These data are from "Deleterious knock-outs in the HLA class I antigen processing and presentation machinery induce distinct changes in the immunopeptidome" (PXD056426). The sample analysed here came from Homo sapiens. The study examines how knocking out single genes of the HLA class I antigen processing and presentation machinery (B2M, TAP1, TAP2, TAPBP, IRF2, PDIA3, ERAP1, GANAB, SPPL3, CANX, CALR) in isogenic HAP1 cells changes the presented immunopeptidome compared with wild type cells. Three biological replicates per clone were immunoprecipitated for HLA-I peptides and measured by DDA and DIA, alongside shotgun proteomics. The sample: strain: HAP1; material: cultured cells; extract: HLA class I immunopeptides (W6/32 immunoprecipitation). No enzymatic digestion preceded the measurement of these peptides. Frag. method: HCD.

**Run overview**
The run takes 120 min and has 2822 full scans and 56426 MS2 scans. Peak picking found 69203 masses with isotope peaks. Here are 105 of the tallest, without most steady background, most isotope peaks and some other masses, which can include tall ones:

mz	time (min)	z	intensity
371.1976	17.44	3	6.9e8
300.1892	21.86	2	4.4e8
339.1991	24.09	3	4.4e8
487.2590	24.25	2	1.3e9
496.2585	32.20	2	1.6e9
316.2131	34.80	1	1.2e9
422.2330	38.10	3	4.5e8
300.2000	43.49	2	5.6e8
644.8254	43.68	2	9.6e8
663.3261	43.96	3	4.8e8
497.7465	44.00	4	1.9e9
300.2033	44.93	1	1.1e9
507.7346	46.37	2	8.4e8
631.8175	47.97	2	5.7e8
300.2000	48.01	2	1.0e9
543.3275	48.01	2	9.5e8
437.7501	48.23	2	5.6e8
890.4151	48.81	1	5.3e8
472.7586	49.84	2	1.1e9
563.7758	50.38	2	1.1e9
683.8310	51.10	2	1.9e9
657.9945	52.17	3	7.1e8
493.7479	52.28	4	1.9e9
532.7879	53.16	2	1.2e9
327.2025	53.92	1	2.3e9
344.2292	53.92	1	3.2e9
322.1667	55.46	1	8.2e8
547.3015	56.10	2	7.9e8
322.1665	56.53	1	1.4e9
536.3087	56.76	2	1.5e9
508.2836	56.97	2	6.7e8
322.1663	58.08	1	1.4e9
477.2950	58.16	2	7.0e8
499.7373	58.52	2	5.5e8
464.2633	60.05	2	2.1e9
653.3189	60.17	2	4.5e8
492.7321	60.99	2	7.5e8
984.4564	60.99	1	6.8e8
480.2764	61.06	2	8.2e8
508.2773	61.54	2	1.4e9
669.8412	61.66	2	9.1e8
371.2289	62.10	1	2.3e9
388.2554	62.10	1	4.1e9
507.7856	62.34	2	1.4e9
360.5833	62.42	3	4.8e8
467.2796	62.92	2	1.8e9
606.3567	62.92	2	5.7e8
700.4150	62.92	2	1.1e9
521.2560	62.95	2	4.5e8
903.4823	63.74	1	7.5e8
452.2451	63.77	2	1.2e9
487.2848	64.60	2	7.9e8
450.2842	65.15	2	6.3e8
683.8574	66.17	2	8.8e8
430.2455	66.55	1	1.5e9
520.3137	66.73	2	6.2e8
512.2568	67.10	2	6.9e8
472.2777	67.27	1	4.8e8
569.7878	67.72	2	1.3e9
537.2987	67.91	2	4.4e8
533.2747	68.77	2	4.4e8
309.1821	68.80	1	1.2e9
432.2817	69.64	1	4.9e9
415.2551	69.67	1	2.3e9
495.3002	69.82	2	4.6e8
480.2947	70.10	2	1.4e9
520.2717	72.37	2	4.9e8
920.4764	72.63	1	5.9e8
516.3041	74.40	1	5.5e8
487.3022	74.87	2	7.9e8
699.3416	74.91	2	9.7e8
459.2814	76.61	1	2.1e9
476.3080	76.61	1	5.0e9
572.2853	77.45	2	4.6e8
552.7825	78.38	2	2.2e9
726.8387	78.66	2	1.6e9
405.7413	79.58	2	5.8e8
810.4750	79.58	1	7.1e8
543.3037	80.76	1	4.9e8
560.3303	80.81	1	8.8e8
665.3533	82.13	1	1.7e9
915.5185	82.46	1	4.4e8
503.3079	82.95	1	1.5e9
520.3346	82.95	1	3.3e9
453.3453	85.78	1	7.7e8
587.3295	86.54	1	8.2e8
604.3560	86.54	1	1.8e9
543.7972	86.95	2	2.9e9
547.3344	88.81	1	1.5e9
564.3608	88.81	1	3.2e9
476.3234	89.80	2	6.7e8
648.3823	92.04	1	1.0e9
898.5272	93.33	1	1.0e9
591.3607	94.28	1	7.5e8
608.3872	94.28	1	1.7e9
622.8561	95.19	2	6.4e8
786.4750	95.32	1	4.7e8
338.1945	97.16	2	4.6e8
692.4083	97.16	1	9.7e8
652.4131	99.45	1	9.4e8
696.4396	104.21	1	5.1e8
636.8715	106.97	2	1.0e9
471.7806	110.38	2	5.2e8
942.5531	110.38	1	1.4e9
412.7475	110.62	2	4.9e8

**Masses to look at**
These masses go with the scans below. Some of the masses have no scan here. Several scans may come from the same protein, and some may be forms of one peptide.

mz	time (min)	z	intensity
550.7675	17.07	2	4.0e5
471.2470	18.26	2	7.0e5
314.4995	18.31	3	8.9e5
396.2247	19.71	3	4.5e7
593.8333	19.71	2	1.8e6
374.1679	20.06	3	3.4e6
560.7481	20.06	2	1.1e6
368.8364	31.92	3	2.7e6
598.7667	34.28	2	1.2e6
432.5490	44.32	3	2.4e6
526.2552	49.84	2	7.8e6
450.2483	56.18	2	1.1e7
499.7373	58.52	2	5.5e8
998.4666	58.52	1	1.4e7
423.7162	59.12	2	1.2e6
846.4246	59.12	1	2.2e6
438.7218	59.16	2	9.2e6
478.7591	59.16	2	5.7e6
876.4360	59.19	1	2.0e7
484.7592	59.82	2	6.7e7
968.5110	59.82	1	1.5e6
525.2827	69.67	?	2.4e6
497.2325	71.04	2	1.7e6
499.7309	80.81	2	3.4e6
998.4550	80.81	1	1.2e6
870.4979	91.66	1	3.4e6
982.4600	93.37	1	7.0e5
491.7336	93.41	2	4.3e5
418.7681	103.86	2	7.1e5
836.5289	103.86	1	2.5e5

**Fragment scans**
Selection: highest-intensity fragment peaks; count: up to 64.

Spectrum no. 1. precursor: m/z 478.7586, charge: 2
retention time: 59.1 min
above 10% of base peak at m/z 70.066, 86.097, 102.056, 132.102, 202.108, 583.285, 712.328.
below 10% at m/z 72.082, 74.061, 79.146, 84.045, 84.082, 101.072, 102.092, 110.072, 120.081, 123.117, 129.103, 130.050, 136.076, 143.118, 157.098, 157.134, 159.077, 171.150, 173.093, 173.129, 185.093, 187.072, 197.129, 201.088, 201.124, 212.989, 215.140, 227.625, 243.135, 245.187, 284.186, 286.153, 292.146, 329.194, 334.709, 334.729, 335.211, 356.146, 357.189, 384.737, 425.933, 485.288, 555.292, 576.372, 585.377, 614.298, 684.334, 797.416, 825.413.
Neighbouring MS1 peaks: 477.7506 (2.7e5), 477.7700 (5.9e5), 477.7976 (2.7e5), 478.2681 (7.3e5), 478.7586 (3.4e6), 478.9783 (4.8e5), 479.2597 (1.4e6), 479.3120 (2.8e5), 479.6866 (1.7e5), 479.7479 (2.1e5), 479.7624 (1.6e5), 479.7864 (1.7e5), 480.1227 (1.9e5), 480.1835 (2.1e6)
Marked peaks:
- 132.10: y_1+
- 245.19: y_2+
- 286.15: b_2+
- 357.19: b_3+
- 227.63: b_4++
- 583.29: b_5+
- 292.15: b_5++
- 712.33: b_6+
- 825.41: b_7+
- 329.19: a_3+
- 555.29: a_5+
- 684.33: a_6+
- 797.42: a_7+
- 173.09: int EA-CO
- 201.09: int EA
- 215.14: int EL-CO
- 243.14: int EL
- 356.15: int PEE
- 70.07: Imm-P
- 84.05: Imm-E-H2O
- 86.10: Imm-L/I
- 102.06: Imm-E
Rank 1: REAPEELL
Estimated probability: 0.95
Protein: Transducin beta-like protein 3 (TBL3, Q12788)

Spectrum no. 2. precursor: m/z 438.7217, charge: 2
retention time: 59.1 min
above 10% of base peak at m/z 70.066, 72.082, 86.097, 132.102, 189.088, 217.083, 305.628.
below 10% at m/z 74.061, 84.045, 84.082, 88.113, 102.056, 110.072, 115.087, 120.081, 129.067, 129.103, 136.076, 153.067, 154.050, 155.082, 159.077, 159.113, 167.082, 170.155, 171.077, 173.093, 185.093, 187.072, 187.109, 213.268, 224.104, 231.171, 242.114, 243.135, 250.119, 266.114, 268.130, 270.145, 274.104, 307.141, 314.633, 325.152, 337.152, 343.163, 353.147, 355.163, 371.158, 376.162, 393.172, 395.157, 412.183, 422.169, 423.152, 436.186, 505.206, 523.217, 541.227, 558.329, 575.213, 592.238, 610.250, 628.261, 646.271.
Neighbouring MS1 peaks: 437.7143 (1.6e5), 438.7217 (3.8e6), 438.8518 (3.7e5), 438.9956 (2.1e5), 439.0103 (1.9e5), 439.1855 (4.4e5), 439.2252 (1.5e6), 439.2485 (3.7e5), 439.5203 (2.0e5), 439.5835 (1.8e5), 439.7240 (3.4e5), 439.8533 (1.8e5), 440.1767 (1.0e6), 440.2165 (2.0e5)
Marked peaks:
- 132.10: y_1+
- 231.17: y_2+
- 217.08: b_2+
- 274.10: b_3+
- 371.16: b_4+
- 646.27: b_7+
- 353.15: b_4-H2O+
- 541.23: b_6-H2O+
- 628.26: b_7-H2O+
- 189.09: a_2+
- 343.16: a_4+
- 155.08: int GP
- 159.08: int EG-CO
- 159.11: int SV-CO
- 167.08: int PS-H2O
- 185.09: int PS
- 187.07: int EG
- 187.11: int SV
- 224.10: int GPS-H2O
- 242.11: int GPS
- 70.07: Imm-P
- 72.08: Imm-V
- 74.06: Imm-T
- 84.05: Imm-E-H2O
- 86.10: Imm-L/I
- 102.06: Imm-E
Rank 1: SEGPSTSVL
Estimated probability: 0.95
Protein: Melanoma-associated antigen E1 (MAGEE1, Q9HCI5)

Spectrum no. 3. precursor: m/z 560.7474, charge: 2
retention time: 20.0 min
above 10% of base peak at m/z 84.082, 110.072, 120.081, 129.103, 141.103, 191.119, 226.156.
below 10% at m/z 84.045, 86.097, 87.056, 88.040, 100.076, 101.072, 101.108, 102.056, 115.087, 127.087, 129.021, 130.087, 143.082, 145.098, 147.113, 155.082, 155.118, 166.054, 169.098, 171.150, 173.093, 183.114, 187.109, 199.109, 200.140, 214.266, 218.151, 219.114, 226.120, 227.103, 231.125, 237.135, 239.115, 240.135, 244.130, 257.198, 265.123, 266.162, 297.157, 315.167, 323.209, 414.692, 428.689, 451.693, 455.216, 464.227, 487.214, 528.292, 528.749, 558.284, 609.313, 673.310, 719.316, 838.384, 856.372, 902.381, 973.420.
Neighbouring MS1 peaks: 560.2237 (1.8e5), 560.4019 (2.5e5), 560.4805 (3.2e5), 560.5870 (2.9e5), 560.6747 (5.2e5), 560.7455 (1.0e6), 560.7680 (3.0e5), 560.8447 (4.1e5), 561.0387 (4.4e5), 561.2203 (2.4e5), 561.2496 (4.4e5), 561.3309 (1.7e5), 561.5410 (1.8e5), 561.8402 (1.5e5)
Marked peaks:
- 166.05: y_1+
- 265.12: y_2+
- 558.28: y_4+
- 673.31: y_5+
- 902.38: y_7+
- 451.69: y_7++
- 973.42: y_8+
- 487.21: y_8++
- 219.11: b_2+
- 719.32: b_6+
- 856.37: b_7+
- 428.69: b_7++
- 102.06: y_1-CH4SO+
- 609.31: y_5-CH4SO+
- 838.38: y_7-CH4SO+
- 455.22: y_8-CH4SO++
- 191.12: a_2+
- 528.75: p-CH4SO++
- 87.06: Imm-N
- 88.04: Imm-D
- 110.07: Imm-H
- 120.08: Imm-F
Rank 1: FANDDRHVM(ox)
Estimated probability: 0.99
Protein: Spermatid perinuclear RNA-binding protein (STRBP, Q96SI9)

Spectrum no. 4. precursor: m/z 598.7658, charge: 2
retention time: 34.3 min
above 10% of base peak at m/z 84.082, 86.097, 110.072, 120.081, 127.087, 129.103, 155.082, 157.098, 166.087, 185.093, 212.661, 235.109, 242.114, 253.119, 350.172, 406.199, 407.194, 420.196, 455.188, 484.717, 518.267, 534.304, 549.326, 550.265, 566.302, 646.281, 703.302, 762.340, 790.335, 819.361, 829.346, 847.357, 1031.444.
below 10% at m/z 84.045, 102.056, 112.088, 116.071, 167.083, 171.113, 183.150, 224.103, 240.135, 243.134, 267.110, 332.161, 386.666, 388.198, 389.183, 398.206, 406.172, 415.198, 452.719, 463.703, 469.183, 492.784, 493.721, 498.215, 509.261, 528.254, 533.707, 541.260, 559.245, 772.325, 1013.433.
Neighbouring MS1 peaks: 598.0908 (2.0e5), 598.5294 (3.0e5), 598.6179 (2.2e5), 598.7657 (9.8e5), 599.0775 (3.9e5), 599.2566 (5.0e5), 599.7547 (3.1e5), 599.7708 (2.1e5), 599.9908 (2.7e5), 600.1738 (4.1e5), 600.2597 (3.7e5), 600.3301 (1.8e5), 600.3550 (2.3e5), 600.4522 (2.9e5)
Marked peaks:
- 166.09: y_1+
- 253.12: y_2+
- 350.17: y_3+
- 407.19: y_4+
- 415.20: b_3+
- 559.25: b_5+
- 646.28: b_6+
- 703.30: b_7+
- 790.34: b_8+
- 847.36: b_9+
- 1031.44: b_11+
- 235.11: y_2-H2O+
- 332.16: y_3-H2O+
- 389.18: y_4-H2O+
- 455.19: b_4-NH3+
- 772.33: b_8-H2O+
- 386.67: b_8-H2O++
- 829.35: b_9-H2O+
- 463.70: b_10-H2O++
- 1013.43: b_11-H2O+
- 762.34: a_8+
- 819.36: a_9+
- 224.10: int SGP-H2O
- 242.11: int SGP
- 84.05: Imm-E-H2O
- 102.06: Imm-E
- 112.09: Imm-R-NH3
- 120.08: Imm-F
Rank 1: REEGSSGSGPSF
Estimated probability: 0.99
Protein: M-phase inducer phosphatase 3 (CDC25C, P30307)

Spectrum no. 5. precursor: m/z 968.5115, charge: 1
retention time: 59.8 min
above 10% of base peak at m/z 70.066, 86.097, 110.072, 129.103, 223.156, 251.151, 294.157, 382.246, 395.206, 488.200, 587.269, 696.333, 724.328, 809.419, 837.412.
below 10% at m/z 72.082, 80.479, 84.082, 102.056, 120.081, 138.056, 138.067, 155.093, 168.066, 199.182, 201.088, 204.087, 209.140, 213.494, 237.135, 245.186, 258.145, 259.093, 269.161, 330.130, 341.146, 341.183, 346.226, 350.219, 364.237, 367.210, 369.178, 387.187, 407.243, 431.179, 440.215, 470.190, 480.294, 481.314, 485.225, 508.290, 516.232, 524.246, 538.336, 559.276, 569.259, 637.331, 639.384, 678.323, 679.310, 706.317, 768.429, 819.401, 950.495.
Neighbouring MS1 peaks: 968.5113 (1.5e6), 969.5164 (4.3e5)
Marked peaks:
- 245.19: y_2+
- 382.25: y_3+
- 481.31: y_4+
- 538.34: y_5+
- 639.38: y_6+
- 768.43: y_7+
- 201.09: b_2+
- 330.13: b_3+
- 431.18: b_4+
- 488.20: b_5+
- 587.27: b_6+
- 724.33: b_7+
- 837.41: b_8+
- 364.24: y_3-H2O+
- 470.19: b_5-H2O+
- 569.26: b_6-H2O+
- 706.32: b_7-H2O+
- 819.40: b_8-H2O+
- 559.28: a_6+
- 696.33: a_7+
- 809.42: a_8+
- 950.50: p-H2O+
- 209.14: int VH-CO
- 223.16: int HI-CO
- 237.14: int VH
- 251.15: int HI
- 258.15: int TGV
- 259.09: int EE
- 294.16: int GVH
- 350.22: int VHI
- 387.19: int ETGV
- 395.21: int TGVH
- 407.24: int GVHI
- 72.08: Imm-V
- 86.10: Imm-L/I
- 102.06: Imm-E
- 110.07: Imm-H
Rank 1: AEETGVHII
Estimated probability: 0.99
Protein: N-acetyltaurine hydrolase (PTER, Q96BW5)

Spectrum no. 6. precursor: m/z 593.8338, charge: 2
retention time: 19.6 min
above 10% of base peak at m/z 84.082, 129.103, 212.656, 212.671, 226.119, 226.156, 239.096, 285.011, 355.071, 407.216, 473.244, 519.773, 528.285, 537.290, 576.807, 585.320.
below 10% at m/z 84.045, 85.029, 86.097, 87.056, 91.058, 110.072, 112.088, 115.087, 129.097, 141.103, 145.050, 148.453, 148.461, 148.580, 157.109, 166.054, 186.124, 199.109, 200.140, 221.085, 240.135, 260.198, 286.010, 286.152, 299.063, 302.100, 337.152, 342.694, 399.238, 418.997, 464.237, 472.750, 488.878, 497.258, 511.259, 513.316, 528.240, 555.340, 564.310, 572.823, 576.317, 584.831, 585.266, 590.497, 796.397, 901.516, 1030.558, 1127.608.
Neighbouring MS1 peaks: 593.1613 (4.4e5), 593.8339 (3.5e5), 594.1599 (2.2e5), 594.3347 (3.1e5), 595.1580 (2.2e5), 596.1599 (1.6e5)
Marked peaks:
- 260.20: y_2+
- 901.52: y_7+
- 1030.56: y_8+
- 286.15: b_2+
- 399.24: b_3+
- 555.34: b_4+
- 342.69: b_5++
- 407.22: b_6++
- 464.24: b_7++
- 528.29: b_8++
- 796.40: b_6-NH3+
- 519.77: b_8-NH3++
- 584.83: p-H2O++
- 585.32: p-NH3++
- 84.05: Imm-E-H2O
- 84.08: Imm-K-NH3
- 86.10: Imm-L/I
- 87.06: Imm-N
- 112.09: Imm-R-NH3
Rank 1: REIREENKL
Estimated probability: 0.99
Protein: Abnormal spindle-like microcephaly-associated protein (ASPM, Q8IZT6)

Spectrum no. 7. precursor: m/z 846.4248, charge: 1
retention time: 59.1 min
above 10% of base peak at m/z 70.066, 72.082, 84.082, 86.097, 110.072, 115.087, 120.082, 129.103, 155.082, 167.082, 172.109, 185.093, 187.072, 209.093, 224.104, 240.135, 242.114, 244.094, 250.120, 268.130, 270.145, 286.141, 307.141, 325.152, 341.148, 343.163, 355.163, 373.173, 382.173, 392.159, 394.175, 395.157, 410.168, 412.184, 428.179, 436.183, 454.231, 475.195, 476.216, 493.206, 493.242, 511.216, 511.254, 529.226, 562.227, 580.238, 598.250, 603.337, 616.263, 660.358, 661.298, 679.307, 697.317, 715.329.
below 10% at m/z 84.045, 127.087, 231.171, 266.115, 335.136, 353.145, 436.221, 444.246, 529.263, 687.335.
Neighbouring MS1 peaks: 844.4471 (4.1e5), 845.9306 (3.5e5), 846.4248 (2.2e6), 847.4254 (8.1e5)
Marked peaks:
- 231.17: y_2+
- 603.34: y_6+
- 660.36: y_7+
- 187.07: b_2+
- 244.09: b_3+
- 341.15: b_4+
- 428.18: b_5+
- 529.23: b_6+
- 616.26: b_7+
- 715.33: b_8+
- 410.17: b_5-H2O+
- 511.22: b_6-H2O+
- 598.25: b_7-H2O+
- 697.32: b_8-H2O+
- 687.34: a_8+
- 224.10: int GPS-H2O
- 242.11: int GPS
- 268.13: int PST-H2O
- 286.14: int PST
- 343.16: int GPST
- 373.17: int PSTS
- 70.07: Imm-P
- 72.08: Imm-V
- 84.05: Imm-E-H2O
- 86.10: Imm-L/I
Rank 1: GEGPSTSVL
Estimated probability: 0.99
Protein: Melanoma-associated antigen E1 (MAGEE1, Q9HCI5)

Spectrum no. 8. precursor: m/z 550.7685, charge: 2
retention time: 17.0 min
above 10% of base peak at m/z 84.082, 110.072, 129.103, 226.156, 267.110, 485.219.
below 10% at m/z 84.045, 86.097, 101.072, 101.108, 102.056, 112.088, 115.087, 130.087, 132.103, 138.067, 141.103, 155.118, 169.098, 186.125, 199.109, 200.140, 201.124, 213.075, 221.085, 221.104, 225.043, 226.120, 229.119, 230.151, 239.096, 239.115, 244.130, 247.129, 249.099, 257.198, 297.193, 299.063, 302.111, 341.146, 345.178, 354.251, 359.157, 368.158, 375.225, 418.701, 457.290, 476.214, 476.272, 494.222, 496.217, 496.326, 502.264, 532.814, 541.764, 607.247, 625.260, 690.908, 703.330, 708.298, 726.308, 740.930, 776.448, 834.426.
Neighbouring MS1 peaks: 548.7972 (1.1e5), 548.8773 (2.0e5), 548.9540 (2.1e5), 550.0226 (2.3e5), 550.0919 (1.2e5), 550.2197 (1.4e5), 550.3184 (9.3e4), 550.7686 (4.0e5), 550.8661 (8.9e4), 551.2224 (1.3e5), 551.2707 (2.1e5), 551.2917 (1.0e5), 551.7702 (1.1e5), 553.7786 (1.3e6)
Marked peaks:
- 132.10: y_1+
- 247.13: y_2+
- 375.23: y_3+
- 476.27: y_4+
- 834.43: y_7+
- 267.11: b_2+
- 368.16: b_3+
- 496.22: b_4+
- 625.26: b_5+
- 726.31: b_6+
- 485.22: b_8++
- 229.12: y_2-H2O+
- 249.10: b_2-H2O+
- 607.25: b_5-H2O+
- 708.30: b_6-H2O+
- 418.70: b_7-H2O++
- 476.21: b_8-H2O++
- 239.12: a_2+
- 541.76: p-H2O++
- 341.15: int ETQ-H2O
- 345.18: int TKD
- 359.16: int ETQ
- 84.05: Imm-E-H2O
- 84.08: Imm-K-NH3
- 86.10: Imm-L/I
- 101.07: Imm-Q
- 101.11: Imm-K
- 102.06: Imm-E
- 110.07: Imm-H
Rank 1: HETQETKDL
Estimated probability: 0.99
Protein: Zinc finger protein 330 (ZNF330, Q9Y3S2)

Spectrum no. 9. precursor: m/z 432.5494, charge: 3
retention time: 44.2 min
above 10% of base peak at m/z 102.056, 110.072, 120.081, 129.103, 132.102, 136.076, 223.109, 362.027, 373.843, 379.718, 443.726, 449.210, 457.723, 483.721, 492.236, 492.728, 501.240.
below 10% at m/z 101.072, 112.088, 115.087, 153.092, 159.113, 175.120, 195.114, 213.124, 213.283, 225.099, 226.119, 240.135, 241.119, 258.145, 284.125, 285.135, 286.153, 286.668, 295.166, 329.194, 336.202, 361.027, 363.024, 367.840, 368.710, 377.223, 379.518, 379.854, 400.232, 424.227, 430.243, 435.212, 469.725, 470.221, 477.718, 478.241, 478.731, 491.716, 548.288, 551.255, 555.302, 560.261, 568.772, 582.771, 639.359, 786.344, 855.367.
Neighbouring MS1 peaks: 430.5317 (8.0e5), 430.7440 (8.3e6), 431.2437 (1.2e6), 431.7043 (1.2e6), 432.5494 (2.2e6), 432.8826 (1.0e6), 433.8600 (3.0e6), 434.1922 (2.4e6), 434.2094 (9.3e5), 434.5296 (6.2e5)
Marked peaks:
- 132.10: y_1+
- 295.17: y_2+
- 258.15: b_2+
- 457.72: b_7++
- 501.24: b_8++
- 582.77: b_9++
- 240.14: b_2-H2O+
- 241.12: b_2-NH3+
- 449.21: b_7-NH3++
- 492.24: b_8-H2O++
- 492.73: b_8-NH3++
- 225.10: int HS
- 285.14: int FH
- 102.06: Imm-E
- 110.07: Imm-H
- 120.08: Imm-F
- 136.08: Imm-Y
Rank 1: KEKEDFHSYL
Estimated probability: 0.90
Protein: Abnormal spindle-like microcephaly-associated protein (ASPM, Q8IZT6)

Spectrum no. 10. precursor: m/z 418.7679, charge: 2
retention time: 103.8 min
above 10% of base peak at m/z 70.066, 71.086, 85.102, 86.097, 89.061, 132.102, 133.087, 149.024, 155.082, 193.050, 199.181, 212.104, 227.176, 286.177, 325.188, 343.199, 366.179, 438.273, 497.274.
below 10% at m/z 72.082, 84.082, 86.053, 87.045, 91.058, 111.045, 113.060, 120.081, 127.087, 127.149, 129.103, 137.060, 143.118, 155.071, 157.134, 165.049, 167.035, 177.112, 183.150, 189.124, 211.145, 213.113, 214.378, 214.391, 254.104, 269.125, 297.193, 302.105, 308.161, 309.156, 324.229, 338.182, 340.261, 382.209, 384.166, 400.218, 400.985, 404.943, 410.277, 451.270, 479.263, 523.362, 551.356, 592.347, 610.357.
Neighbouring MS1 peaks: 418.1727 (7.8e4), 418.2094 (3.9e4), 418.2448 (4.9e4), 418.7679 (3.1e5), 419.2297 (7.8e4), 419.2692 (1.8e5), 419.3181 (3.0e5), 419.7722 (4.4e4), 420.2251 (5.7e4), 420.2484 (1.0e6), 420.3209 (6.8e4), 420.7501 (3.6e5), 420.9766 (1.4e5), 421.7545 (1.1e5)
Marked peaks:
- 132.10: y_1+
- 189.12: y_2+
- 286.18: y_3+
- 343.20: y_4+
- 400.22: y_5+
- 497.27: y_6+
- 610.36: y_7+
- 227.18: b_2+
- 340.26: b_3+
- 551.36: b_6+
- 325.19: y_4-H2O+
- 199.18: a_2+
- 523.36: a_6+
- 127.09: int PG-CO
- 155.08: int PG
- 183.15: int LP-CO
- 211.15: int LP
- 212.10: int PGG
- 269.13: int GGPG
- 309.16: int PGGP
- 324.23: int LLP
- 366.18: int PGGPG
- 70.07: Imm-P
- 86.10: Imm-L/I
Rank 1: ILLPGGPGL
Estimated probability: 0.99
Protein: Spermatid perinuclear RNA-binding protein (STRBP, Q96SI9)

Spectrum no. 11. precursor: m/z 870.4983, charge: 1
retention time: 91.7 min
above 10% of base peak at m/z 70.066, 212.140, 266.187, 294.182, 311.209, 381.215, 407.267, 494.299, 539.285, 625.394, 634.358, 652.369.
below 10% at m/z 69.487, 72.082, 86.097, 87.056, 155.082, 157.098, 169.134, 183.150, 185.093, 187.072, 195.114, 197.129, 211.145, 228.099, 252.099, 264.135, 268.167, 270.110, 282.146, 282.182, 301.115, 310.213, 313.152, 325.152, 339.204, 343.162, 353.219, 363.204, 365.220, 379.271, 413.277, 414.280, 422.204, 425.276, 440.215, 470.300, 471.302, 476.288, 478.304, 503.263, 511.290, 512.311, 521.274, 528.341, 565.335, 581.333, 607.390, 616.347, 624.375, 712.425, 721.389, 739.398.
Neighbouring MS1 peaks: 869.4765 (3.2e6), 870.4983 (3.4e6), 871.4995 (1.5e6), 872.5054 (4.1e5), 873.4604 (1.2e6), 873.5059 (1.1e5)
Marked peaks:
- 528.34: y_5+
- 625.39: y_6+
- 712.43: y_7+
- 343.16: b_4+
- 440.22: b_5+
- 539.29: b_6+
- 652.37: b_7+
- 739.40: b_8+
- 413.28: y_4-H2O+
- 325.15: b_4-H2O+
- 422.20: b_5-H2O+
- 521.27: b_6-H2O+
- 634.36: b_7-H2O+
- 721.39: b_8-H2O+
- 511.29: a_6+
- 624.38: a_7+
- 157.10: int SP-CO
- 169.13: int PV-CO
- 185.09: int SP
- 195.11: int PP
- 197.13: int PV
- 264.14: int SPP-H2O
- 282.15: int SPP
- 294.18: int PPV
- 310.21: int PVL
- 381.22: int SPPV
- 407.27: int PPVL
- 494.30: int PPVLS
- 70.07: Imm-P
- 72.08: Imm-V
- 86.10: Imm-L/I
Rank 1: ASSPPVLSL
Estimated probability: 0.99
Protein: Abnormal spindle-like microcephaly-associated protein (ASPM, Q8IZT6)

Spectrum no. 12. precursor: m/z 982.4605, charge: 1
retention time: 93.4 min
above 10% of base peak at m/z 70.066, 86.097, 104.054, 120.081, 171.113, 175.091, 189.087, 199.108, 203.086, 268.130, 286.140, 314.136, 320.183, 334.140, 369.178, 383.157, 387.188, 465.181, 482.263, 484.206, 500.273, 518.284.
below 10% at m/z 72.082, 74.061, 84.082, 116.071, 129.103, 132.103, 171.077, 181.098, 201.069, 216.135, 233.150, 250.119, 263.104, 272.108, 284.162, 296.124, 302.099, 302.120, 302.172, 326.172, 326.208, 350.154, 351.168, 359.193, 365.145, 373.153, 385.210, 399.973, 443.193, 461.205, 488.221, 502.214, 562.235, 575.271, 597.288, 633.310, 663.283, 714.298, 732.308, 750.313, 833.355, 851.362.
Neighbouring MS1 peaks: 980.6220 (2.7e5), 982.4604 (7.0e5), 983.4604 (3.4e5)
Marked peaks:
- 132.10: y_1+
- 233.15: y_2+
- 320.18: y_3+
- 518.28: y_5+
- 633.31: y_6+
- 203.09: b_2+
- 350.15: b_3+
- 465.18: b_4+
- 562.24: b_5+
- 663.28: b_6+
- 750.31: b_7+
- 851.36: b_8+
- 302.17: y_3-H2O+
- 500.27: y_5-H2O+
- 732.31: b_7-H2O+
- 833.36: b_8-H2O+
- 175.09: a_2+
- 171.08: int TS-H2O
- 171.11: int PT-CO
- 181.10: int PT-H2O
- 189.09: int TS
- 199.11: int PT
- 263.10: int FD
- 268.13: int PTS-H2O
- 286.14: int PTS
- 296.12: int DPT-H2O
- 314.14: int DPT
- 334.14: int AFD
- 387.19: int PTST
- 461.21: int FDPT
- 70.07: Imm-P
- 74.06: Imm-T
- 86.10: Imm-L/I
- 104.05: Imm-M
- 120.08: Imm-F
Rank 1: MAFDPTSTL
Estimated probability: 0.99
Protein: Transducin beta-like protein 3 (TBL3, Q12788)

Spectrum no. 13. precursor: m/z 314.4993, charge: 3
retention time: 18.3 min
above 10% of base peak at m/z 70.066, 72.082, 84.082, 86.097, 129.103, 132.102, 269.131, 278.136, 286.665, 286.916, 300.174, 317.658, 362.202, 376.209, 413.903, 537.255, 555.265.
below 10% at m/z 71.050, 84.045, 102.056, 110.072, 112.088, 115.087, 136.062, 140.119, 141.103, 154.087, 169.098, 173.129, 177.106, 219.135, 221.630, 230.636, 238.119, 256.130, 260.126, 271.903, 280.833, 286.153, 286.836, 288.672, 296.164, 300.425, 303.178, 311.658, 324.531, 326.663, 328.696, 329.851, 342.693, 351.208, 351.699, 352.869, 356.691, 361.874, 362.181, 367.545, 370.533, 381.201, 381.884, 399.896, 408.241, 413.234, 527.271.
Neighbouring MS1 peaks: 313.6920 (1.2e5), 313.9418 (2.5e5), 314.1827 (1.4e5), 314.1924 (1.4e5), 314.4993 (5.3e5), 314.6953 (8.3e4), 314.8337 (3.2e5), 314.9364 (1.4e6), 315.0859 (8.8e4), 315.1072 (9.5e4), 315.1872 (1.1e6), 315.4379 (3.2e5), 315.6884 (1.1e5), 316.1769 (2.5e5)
Marked peaks:
- 132.10: y_1+
- 219.14: y_2+
- 381.20: b_3+
- 555.27: b_5+
- 278.14: b_5++
- 326.66: b_6++
- 362.18: b_7++
- 537.26: b_5-H2O+
- 269.13: b_5-H2O++
- 317.66: b_6-H2O++
- 527.27: a_5+
- 238.12: int SPA-H2O
- 256.13: int SPA
- 70.07: Imm-P
- 86.10: Imm-L/I
- 110.07: Imm-H
- 112.09: Imm-R-NH3
Rank 1: RSHSSPASL
Estimated probability: 0.99
Protein: WW domain-containing transcription regulator protein 1 (WWTR1, Q9GZV5)

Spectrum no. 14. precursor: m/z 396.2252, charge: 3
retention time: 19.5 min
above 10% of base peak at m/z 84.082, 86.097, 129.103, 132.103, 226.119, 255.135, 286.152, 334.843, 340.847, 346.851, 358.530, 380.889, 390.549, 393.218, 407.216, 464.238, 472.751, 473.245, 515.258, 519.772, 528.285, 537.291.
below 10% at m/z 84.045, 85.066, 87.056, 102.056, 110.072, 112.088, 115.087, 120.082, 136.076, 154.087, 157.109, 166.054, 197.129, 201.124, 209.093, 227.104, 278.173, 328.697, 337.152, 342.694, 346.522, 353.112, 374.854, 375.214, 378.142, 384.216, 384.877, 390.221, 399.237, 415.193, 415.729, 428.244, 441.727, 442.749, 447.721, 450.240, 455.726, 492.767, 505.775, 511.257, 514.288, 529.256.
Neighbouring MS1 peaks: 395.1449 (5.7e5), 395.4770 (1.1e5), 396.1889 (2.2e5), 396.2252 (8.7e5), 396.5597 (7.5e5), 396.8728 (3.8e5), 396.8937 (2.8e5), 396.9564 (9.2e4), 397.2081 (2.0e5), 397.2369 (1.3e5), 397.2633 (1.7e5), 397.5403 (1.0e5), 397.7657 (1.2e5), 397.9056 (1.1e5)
The same neutral mass as scan 6, at another charge and at about the same time. Recurring here: that scan's b_2+, b_3+, b_5++, b_6++, b_7++ and b_8++.
Marked peaks:
- 132.10: y_1+
- 286.15: b_2+
- 399.24: b_3+
- 278.17: b_4++
- 342.69: b_5++
- 407.22: b_6++
- 464.24: b_7++
- 528.29: b_8++
- 442.75: y_7-NH3++
- 455.73: b_7-NH3++
- 519.77: b_8-NH3++
- 390.22: p-H2O+++
- 390.55: p-NH3+++
- 415.19: int REE
- 84.05: Imm-E-H2O
- 84.08: Imm-K-NH3
- 86.10: Imm-L/I
- 87.06: Imm-N
- 102.06: Imm-E
- 112.09: Imm-R-NH3
Rank 1: REIREENKL
Estimated probability: 0.99
Protein: Abnormal spindle-like microcephaly-associated protein (ASPM, Q8IZT6)

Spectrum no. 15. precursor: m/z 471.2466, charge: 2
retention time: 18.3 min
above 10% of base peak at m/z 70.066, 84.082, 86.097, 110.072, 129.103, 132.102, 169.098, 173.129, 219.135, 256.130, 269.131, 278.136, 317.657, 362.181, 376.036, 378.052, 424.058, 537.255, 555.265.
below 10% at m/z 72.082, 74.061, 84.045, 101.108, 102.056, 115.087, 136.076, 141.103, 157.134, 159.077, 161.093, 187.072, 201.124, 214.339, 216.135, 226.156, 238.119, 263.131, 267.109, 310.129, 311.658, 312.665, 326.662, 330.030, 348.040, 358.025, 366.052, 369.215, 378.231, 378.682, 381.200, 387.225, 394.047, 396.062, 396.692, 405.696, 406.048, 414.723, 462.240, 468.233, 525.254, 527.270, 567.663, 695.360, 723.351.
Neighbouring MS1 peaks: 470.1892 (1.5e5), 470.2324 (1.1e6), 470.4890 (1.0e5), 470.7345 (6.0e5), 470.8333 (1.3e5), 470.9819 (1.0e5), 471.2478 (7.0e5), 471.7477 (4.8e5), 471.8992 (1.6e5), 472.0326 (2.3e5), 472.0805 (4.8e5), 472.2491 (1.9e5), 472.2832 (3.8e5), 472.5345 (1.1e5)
The same neutral mass as scan 13, at another charge and at about the same time. Shared peaks include scan 13's b_3+, b_5+, b_5++, b_6++, b_7++, y_1+ and y_2+.
Marked peaks:
- 132.10: y_1+
- 219.14: y_2+
- 387.23: y_4+
- 381.20: b_3+
- 468.23: b_4+
- 555.27: b_5+
- 278.14: b_5++
- 326.66: b_6++
- 723.35: b_7+
- 362.18: b_7++
- 405.70: b_8++
- 201.12: y_2-H2O+
- 369.22: y_4-H2O+
- 537.26: b_5-H2O+
- 269.13: b_5-H2O++
- 317.66: b_6-H2O++
- 396.69: b_8-H2O++
- 527.27: a_5+
- 695.36: a_7+
- 462.24: p-H2O++
- 141.10: int PA-CO
- 159.08: int AS
- 169.10: int PA
- 238.12: int SPA-H2O
- 256.13: int SPA
- 70.07: Imm-P
- 86.10: Imm-L/I
- 110.07: Imm-H
Rank 1: RSHSSPASL
Estimated probability: 0.99
Protein: WW domain-containing transcription regulator protein 1 (WWTR1, Q9GZV5)

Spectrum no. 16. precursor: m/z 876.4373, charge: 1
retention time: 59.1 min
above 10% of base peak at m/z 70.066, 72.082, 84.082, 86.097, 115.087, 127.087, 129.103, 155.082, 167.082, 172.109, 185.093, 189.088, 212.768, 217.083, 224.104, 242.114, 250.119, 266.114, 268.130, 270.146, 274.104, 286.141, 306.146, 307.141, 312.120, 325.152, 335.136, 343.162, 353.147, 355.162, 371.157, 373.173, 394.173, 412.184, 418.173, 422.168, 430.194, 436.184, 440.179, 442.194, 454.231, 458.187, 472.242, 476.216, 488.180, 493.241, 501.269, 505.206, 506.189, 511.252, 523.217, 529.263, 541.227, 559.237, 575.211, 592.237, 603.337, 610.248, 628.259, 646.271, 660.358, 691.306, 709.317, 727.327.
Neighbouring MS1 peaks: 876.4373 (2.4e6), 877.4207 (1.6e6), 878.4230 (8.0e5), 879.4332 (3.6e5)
The same neutral mass as scan 2, in a different charge state and at about the same time. Shared peaks include that scan's b_2+, b_3+, b_4+ and b_7+.
Marked peaks:
- 603.34: y_6+
- 660.36: y_7+
- 217.08: b_2+
- 274.10: b_3+
- 371.16: b_4+
- 458.19: b_5+
- 559.24: b_6+
- 646.27: b_7+
- 353.15: b_4-H2O+
- 440.18: b_5-H2O+
- 541.23: b_6-H2O+
- 628.26: b_7-H2O+
- 727.33: b_8-H2O+
- 189.09: a_2+
- 343.16: a_4+
- 430.19: a_5+
- 224.10: int GPS-H2O
- 242.11: int GPS
- 268.13: int PST-H2O
- 286.14: int PST
- 373.17: int PSTS
- 472.24: int PSTSV
- 70.07: Imm-P
- 72.08: Imm-V
- 86.10: Imm-L/I
Rank 1: SEGPSTSVL
Estimated probability: 0.99
Protein: Melanoma-associated antigen E1 (MAGEE1, Q9HCI5)

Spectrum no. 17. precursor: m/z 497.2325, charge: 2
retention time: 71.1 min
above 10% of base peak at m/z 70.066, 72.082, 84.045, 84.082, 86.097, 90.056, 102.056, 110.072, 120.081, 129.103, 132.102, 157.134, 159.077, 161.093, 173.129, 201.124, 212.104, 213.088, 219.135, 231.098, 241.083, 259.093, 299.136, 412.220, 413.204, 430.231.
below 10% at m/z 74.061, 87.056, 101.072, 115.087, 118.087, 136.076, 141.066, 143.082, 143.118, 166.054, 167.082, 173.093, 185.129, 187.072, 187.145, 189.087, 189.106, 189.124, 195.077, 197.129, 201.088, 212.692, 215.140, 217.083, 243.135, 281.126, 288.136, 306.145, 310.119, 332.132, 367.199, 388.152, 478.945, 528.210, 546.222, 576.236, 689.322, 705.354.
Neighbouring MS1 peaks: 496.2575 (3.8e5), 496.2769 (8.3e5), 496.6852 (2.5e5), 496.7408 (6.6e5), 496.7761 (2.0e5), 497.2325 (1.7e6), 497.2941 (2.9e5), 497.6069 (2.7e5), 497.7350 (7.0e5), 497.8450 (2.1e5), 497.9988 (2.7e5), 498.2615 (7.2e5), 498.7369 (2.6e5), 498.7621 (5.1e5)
Marked peaks:
- 132.10: y_1+
- 219.14: y_2+
- 430.23: y_4+
- 259.09: b_2+
- 201.12: y_2-H2O+
- 412.22: y_4-H2O+
- 413.20: y_4-NH3+
- 241.08: b_2-H2O+
- 388.15: b_3-H2O+
- 546.22: b_5-H2O+
- 102.06: a_1+
- 231.10: a_2+
- 141.07: int GT-H2O
- 159.08: int GT
- 212.10: int PN
- 281.13: int PNS-H2O
- 288.14: int FGT-H2O
- 299.14: int PNS
- 306.15: int FGT
- 70.07: Imm-P
- 74.06: Imm-T
- 84.05: Imm-E-H2O
- 86.10: Imm-L/I
- 87.06: Imm-N
- 120.08: Imm-F
Rank 1: EEFGTPNSL
Estimated probability: 0.99
Protein: BTB/POZ domain-containing protein 7 (BTBD7, Q9P203)

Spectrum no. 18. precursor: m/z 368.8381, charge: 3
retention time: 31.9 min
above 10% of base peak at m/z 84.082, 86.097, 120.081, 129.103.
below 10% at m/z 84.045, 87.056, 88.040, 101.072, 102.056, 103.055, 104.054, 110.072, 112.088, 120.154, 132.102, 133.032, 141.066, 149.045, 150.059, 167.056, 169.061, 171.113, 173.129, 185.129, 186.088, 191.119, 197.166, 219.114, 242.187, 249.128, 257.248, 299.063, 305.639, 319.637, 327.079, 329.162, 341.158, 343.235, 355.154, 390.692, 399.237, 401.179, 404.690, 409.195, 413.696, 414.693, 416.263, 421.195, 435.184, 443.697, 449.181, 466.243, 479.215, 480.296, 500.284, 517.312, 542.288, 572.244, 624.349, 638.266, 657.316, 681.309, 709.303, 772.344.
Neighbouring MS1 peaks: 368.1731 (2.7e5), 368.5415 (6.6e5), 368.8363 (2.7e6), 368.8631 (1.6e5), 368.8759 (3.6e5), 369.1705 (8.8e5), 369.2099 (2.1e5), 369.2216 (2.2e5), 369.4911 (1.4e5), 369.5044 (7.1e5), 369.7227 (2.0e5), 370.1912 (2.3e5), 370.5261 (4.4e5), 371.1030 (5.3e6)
Relative to scan 3, the neutral mass is about 15.99 Da lighter. The peaks in common include scan 3's b_2+. Moved by the same mass, divided by the ion's charge: that scan's y_2+ to 249.13, y_4+ to 542.29, y_5+ to 657.32, y_7++ to 443.70, y_8++ to 479.22.
Marked peaks:
- 150.06: y_1+
- 249.13: y_2+
- 542.29: y_4+
- 657.32: y_5+
- 329.16: y_5++
- 772.34: y_6+
- 443.70: y_7++
- 479.22: y_8++
- 219.11: b_2+
- 435.18: y_7-NH3++
- 191.12: a_2+
- 186.09: int AN
- 409.20: int DRH
- 87.06: Imm-N
- 88.04: Imm-D
- 104.05: Imm-M
- 110.07: Imm-H
- 112.09: Imm-R-NH3
- 120.08: Imm-F
Rank 1: FANDDRHVM
Estimated probability: 0.99
Protein: Spermatid perinuclear RNA-binding protein (STRBP, Q96SI9)

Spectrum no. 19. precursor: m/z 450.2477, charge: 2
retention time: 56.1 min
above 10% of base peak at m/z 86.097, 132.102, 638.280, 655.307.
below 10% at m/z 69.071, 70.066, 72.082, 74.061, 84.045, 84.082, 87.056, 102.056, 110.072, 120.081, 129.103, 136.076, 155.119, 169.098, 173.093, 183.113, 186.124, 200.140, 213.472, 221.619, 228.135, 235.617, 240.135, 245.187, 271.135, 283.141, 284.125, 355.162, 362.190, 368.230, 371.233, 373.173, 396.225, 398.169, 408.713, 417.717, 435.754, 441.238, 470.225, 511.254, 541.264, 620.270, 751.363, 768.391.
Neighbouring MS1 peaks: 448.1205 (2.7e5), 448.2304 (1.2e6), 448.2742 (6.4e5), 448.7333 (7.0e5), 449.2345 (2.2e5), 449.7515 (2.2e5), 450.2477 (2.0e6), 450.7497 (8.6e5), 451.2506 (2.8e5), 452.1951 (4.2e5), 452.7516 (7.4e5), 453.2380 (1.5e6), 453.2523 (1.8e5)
Marked peaks:
- 132.10: y_1+
- 245.19: y_2+
- 373.17: b_3+
- 470.23: b_4+
- 235.62: b_4++
- 541.26: b_5+
- 271.14: b_5++
- 655.31: b_6+
- 768.39: b_7+
- 240.14: b_2-H2O+
- 355.16: b_3-H2O+
- 638.28: b_6-NH3+
- 751.36: b_7-NH3+
- 441.24: p-H2O++
- 169.10: int PA
- 200.14: int NI-CO
- 228.14: int NI
- 283.14: int PAN
- 284.13: int DPA
- 396.23: int PANI
- 398.17: int DPAN
- 70.07: Imm-P
- 84.05: Imm-E-H2O
- 84.08: Imm-K-NH3
- 86.10: Imm-L/I
- 87.06: Imm-N
- 102.06: Imm-E
Rank 1: KEDPANIL
Estimated probability: 0.99
Protein: Elongator complex protein 4 (ELP4, Q96EB1)

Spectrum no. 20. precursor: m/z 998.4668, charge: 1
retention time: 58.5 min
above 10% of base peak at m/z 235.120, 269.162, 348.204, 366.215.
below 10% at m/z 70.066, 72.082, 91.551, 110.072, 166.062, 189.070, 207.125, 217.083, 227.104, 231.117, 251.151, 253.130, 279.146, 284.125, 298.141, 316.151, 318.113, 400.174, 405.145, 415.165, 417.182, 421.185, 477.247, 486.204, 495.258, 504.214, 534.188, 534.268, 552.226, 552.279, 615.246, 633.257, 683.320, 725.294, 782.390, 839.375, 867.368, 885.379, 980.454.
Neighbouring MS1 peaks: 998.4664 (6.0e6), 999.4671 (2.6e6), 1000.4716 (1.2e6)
Marked peaks:
- 269.16: y_2+
- 366.22: y_3+
- 495.26: y_4+
- 552.28: y_5+
- 683.32: y_6+
- 782.39: y_7+
- 217.08: b_2+
- 316.15: b_3+
- 504.21: b_5+
- 633.26: b_6+
- 867.37: b_8+
- 251.15: y_2-H2O+
- 348.20: y_3-H2O+
- 477.25: y_4-H2O+
- 534.27: y_5-H2O+
- 486.20: b_5-H2O+
- 615.25: b_6-H2O+
- 839.38: a_8+
- 980.45: p-H2O+
- 189.07: int MG
- 207.13: int PH-CO
- 227.10: int EP
- 231.12: int VM
- 235.12: int PH
- 284.13: int GEP
- 318.11: int MGE
- 415.17: int MGEP
- 417.18: int EVMG
- 421.19: int GEPH
- 70.07: Imm-P
- 72.08: Imm-V
- 110.07: Imm-H
Rank 1: SEVMGEPHL
Estimated probability: 0.99
Protein: Proteasome maturation protein (POMP, Q9Y244)

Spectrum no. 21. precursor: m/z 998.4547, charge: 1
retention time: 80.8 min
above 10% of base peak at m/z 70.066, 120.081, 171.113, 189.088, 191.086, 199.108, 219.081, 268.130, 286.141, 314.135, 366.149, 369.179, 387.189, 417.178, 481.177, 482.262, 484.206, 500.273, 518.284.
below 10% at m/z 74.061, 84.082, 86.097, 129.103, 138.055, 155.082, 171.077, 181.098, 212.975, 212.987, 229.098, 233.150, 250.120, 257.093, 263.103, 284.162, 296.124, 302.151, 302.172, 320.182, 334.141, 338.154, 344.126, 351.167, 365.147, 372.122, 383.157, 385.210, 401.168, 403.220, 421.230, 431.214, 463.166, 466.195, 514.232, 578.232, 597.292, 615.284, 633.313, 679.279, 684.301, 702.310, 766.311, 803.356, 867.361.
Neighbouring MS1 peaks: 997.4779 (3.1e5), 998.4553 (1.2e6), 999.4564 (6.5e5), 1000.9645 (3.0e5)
Against scan 12, the neutral mass is about 15.99 Da heavier. Shared peaks include scan 12's y_2+, y_3+, y_5+ and y_6+. Shifted by that mass: that scan's b_2+ to 219.08, b_3+ to 366.15, b_4+ to 481.18, b_5+ to 578.23, b_6+ to 679.28.
Marked peaks:
- 233.15: y_2+
- 320.18: y_3+
- 421.23: y_4+
- 518.28: y_5+
- 633.31: y_6+
- 219.08: b_2+
- 366.15: b_3+
- 481.18: b_4+
- 578.23: b_5+
- 679.28: b_6+
- 766.31: b_7+
- 867.36: b_8+
- 302.17: y_3-H2O+
- 403.22: y_4-H2O+
- 500.27: y_5-H2O+
- 155.08: b_2-CH4SO+
- 302.15: b_3-CH4SO+
- 417.18: b_4-CH4SO+
- 463.17: b_4-H2O+
- 514.23: b_5-CH4SO+
- 702.31: b_7-CH4SO+
- 803.36: b_8-CH4SO+
- 191.09: a_2+
- 338.15: a_3+
- 171.08: int TS-H2O
- 171.11: int PT-CO
- 181.10: int PT-H2O
- 189.09: int TS
- 199.11: int PT
- 263.10: int FD
- 268.13: int PTS-H2O
- 286.14: int PTS
- 296.12: int DPT-H2O
- 314.14: int DPT
- 334.14: int AFD
- 387.19: int PTST
- 401.17: int DPTS
- 70.07: Imm-P
- 74.06: Imm-T
- 86.10: Imm-L/I
- 120.08: Imm-F
Rank 1: M(ox)AFDPTSTL
Estimated probability: 0.99
Protein: Transducin beta-like protein 3 (TBL3, Q12788)

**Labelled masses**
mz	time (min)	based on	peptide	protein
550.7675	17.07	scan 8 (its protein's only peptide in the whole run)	HETQETKDL	ZNF330 (rests on one peptide)
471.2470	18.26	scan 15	RSHSSPASL	WWTR1
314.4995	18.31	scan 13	RSHSSPASL	WWTR1
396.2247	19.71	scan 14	REIREENKL	ASPM
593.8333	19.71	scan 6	REIREENKL	ASPM
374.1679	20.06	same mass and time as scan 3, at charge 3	FANDDRHVM(ox)	STRBP
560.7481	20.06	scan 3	FANDDRHVM(ox)	STRBP
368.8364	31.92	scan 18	FANDDRHVM	STRBP
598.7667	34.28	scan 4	REEGSSGSGPSF	CDC25C
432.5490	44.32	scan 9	KEKEDFHSYL	ASPM
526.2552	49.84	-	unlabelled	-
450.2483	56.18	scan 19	KEDPANIL	ELP4
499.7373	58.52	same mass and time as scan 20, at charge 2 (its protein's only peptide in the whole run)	SEVMGEPHL	POMP (rests on one peptide)
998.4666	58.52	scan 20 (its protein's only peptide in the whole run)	SEVMGEPHL	POMP (rests on one peptide)
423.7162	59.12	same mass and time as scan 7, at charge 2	GEGPSTSVL	MAGEE1
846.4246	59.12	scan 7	GEGPSTSVL	MAGEE1
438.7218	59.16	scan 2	SEGPSTSVL	MAGEE1
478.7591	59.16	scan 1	REAPEELL	TBL3
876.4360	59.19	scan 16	SEGPSTSVL	MAGEE1
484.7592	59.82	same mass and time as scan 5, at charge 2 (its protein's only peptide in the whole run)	AEETGVHII	PTER (rests on one peptide)
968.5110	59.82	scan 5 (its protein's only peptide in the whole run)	AEETGVHII	PTER (rests on one peptide)
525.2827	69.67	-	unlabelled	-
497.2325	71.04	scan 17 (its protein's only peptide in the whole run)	EEFGTPNSL	BTBD7 (rests on one peptide)
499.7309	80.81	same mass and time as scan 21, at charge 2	M(ox)AFDPTSTL	TBL3
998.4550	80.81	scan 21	M(ox)AFDPTSTL	TBL3
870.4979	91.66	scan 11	ASSPPVLSL	ASPM
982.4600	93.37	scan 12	MAFDPTSTL	TBL3
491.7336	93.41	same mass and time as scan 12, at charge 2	MAFDPTSTL	TBL3
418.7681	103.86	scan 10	ILLPGGPGL	STRBP
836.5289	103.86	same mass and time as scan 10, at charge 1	ILLPGGPGL	STRBP

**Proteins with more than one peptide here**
- Scans 1, 12 and 21: 2 peptides of Transducin beta-like protein 3 (TBL3, Q12788). These scans cover residues 115-123 and 741-748 of its 808 residues.
- Scans 2, 7 and 16: 2 peptides of Melanoma-associated antigen E1 (MAGEE1, Q9HCI5). These scans cover residues 61-69 and 265-273 of its 957 residues.
- Scans 3, 10 and 18: 2 peptides of Spermatid perinuclear RNA-binding protein (STRBP, Q96SI9). These scans cover residues 7-15 and 275-283 of its 672 residues.
- Scans 6, 9, 11 and 14: 3 peptides of Abnormal spindle-like microcephaly-associated protein (ASPM, Q8IZT6). These scans cover residues 33-41, 536-545 and 3241-3249 of its 3477 residues.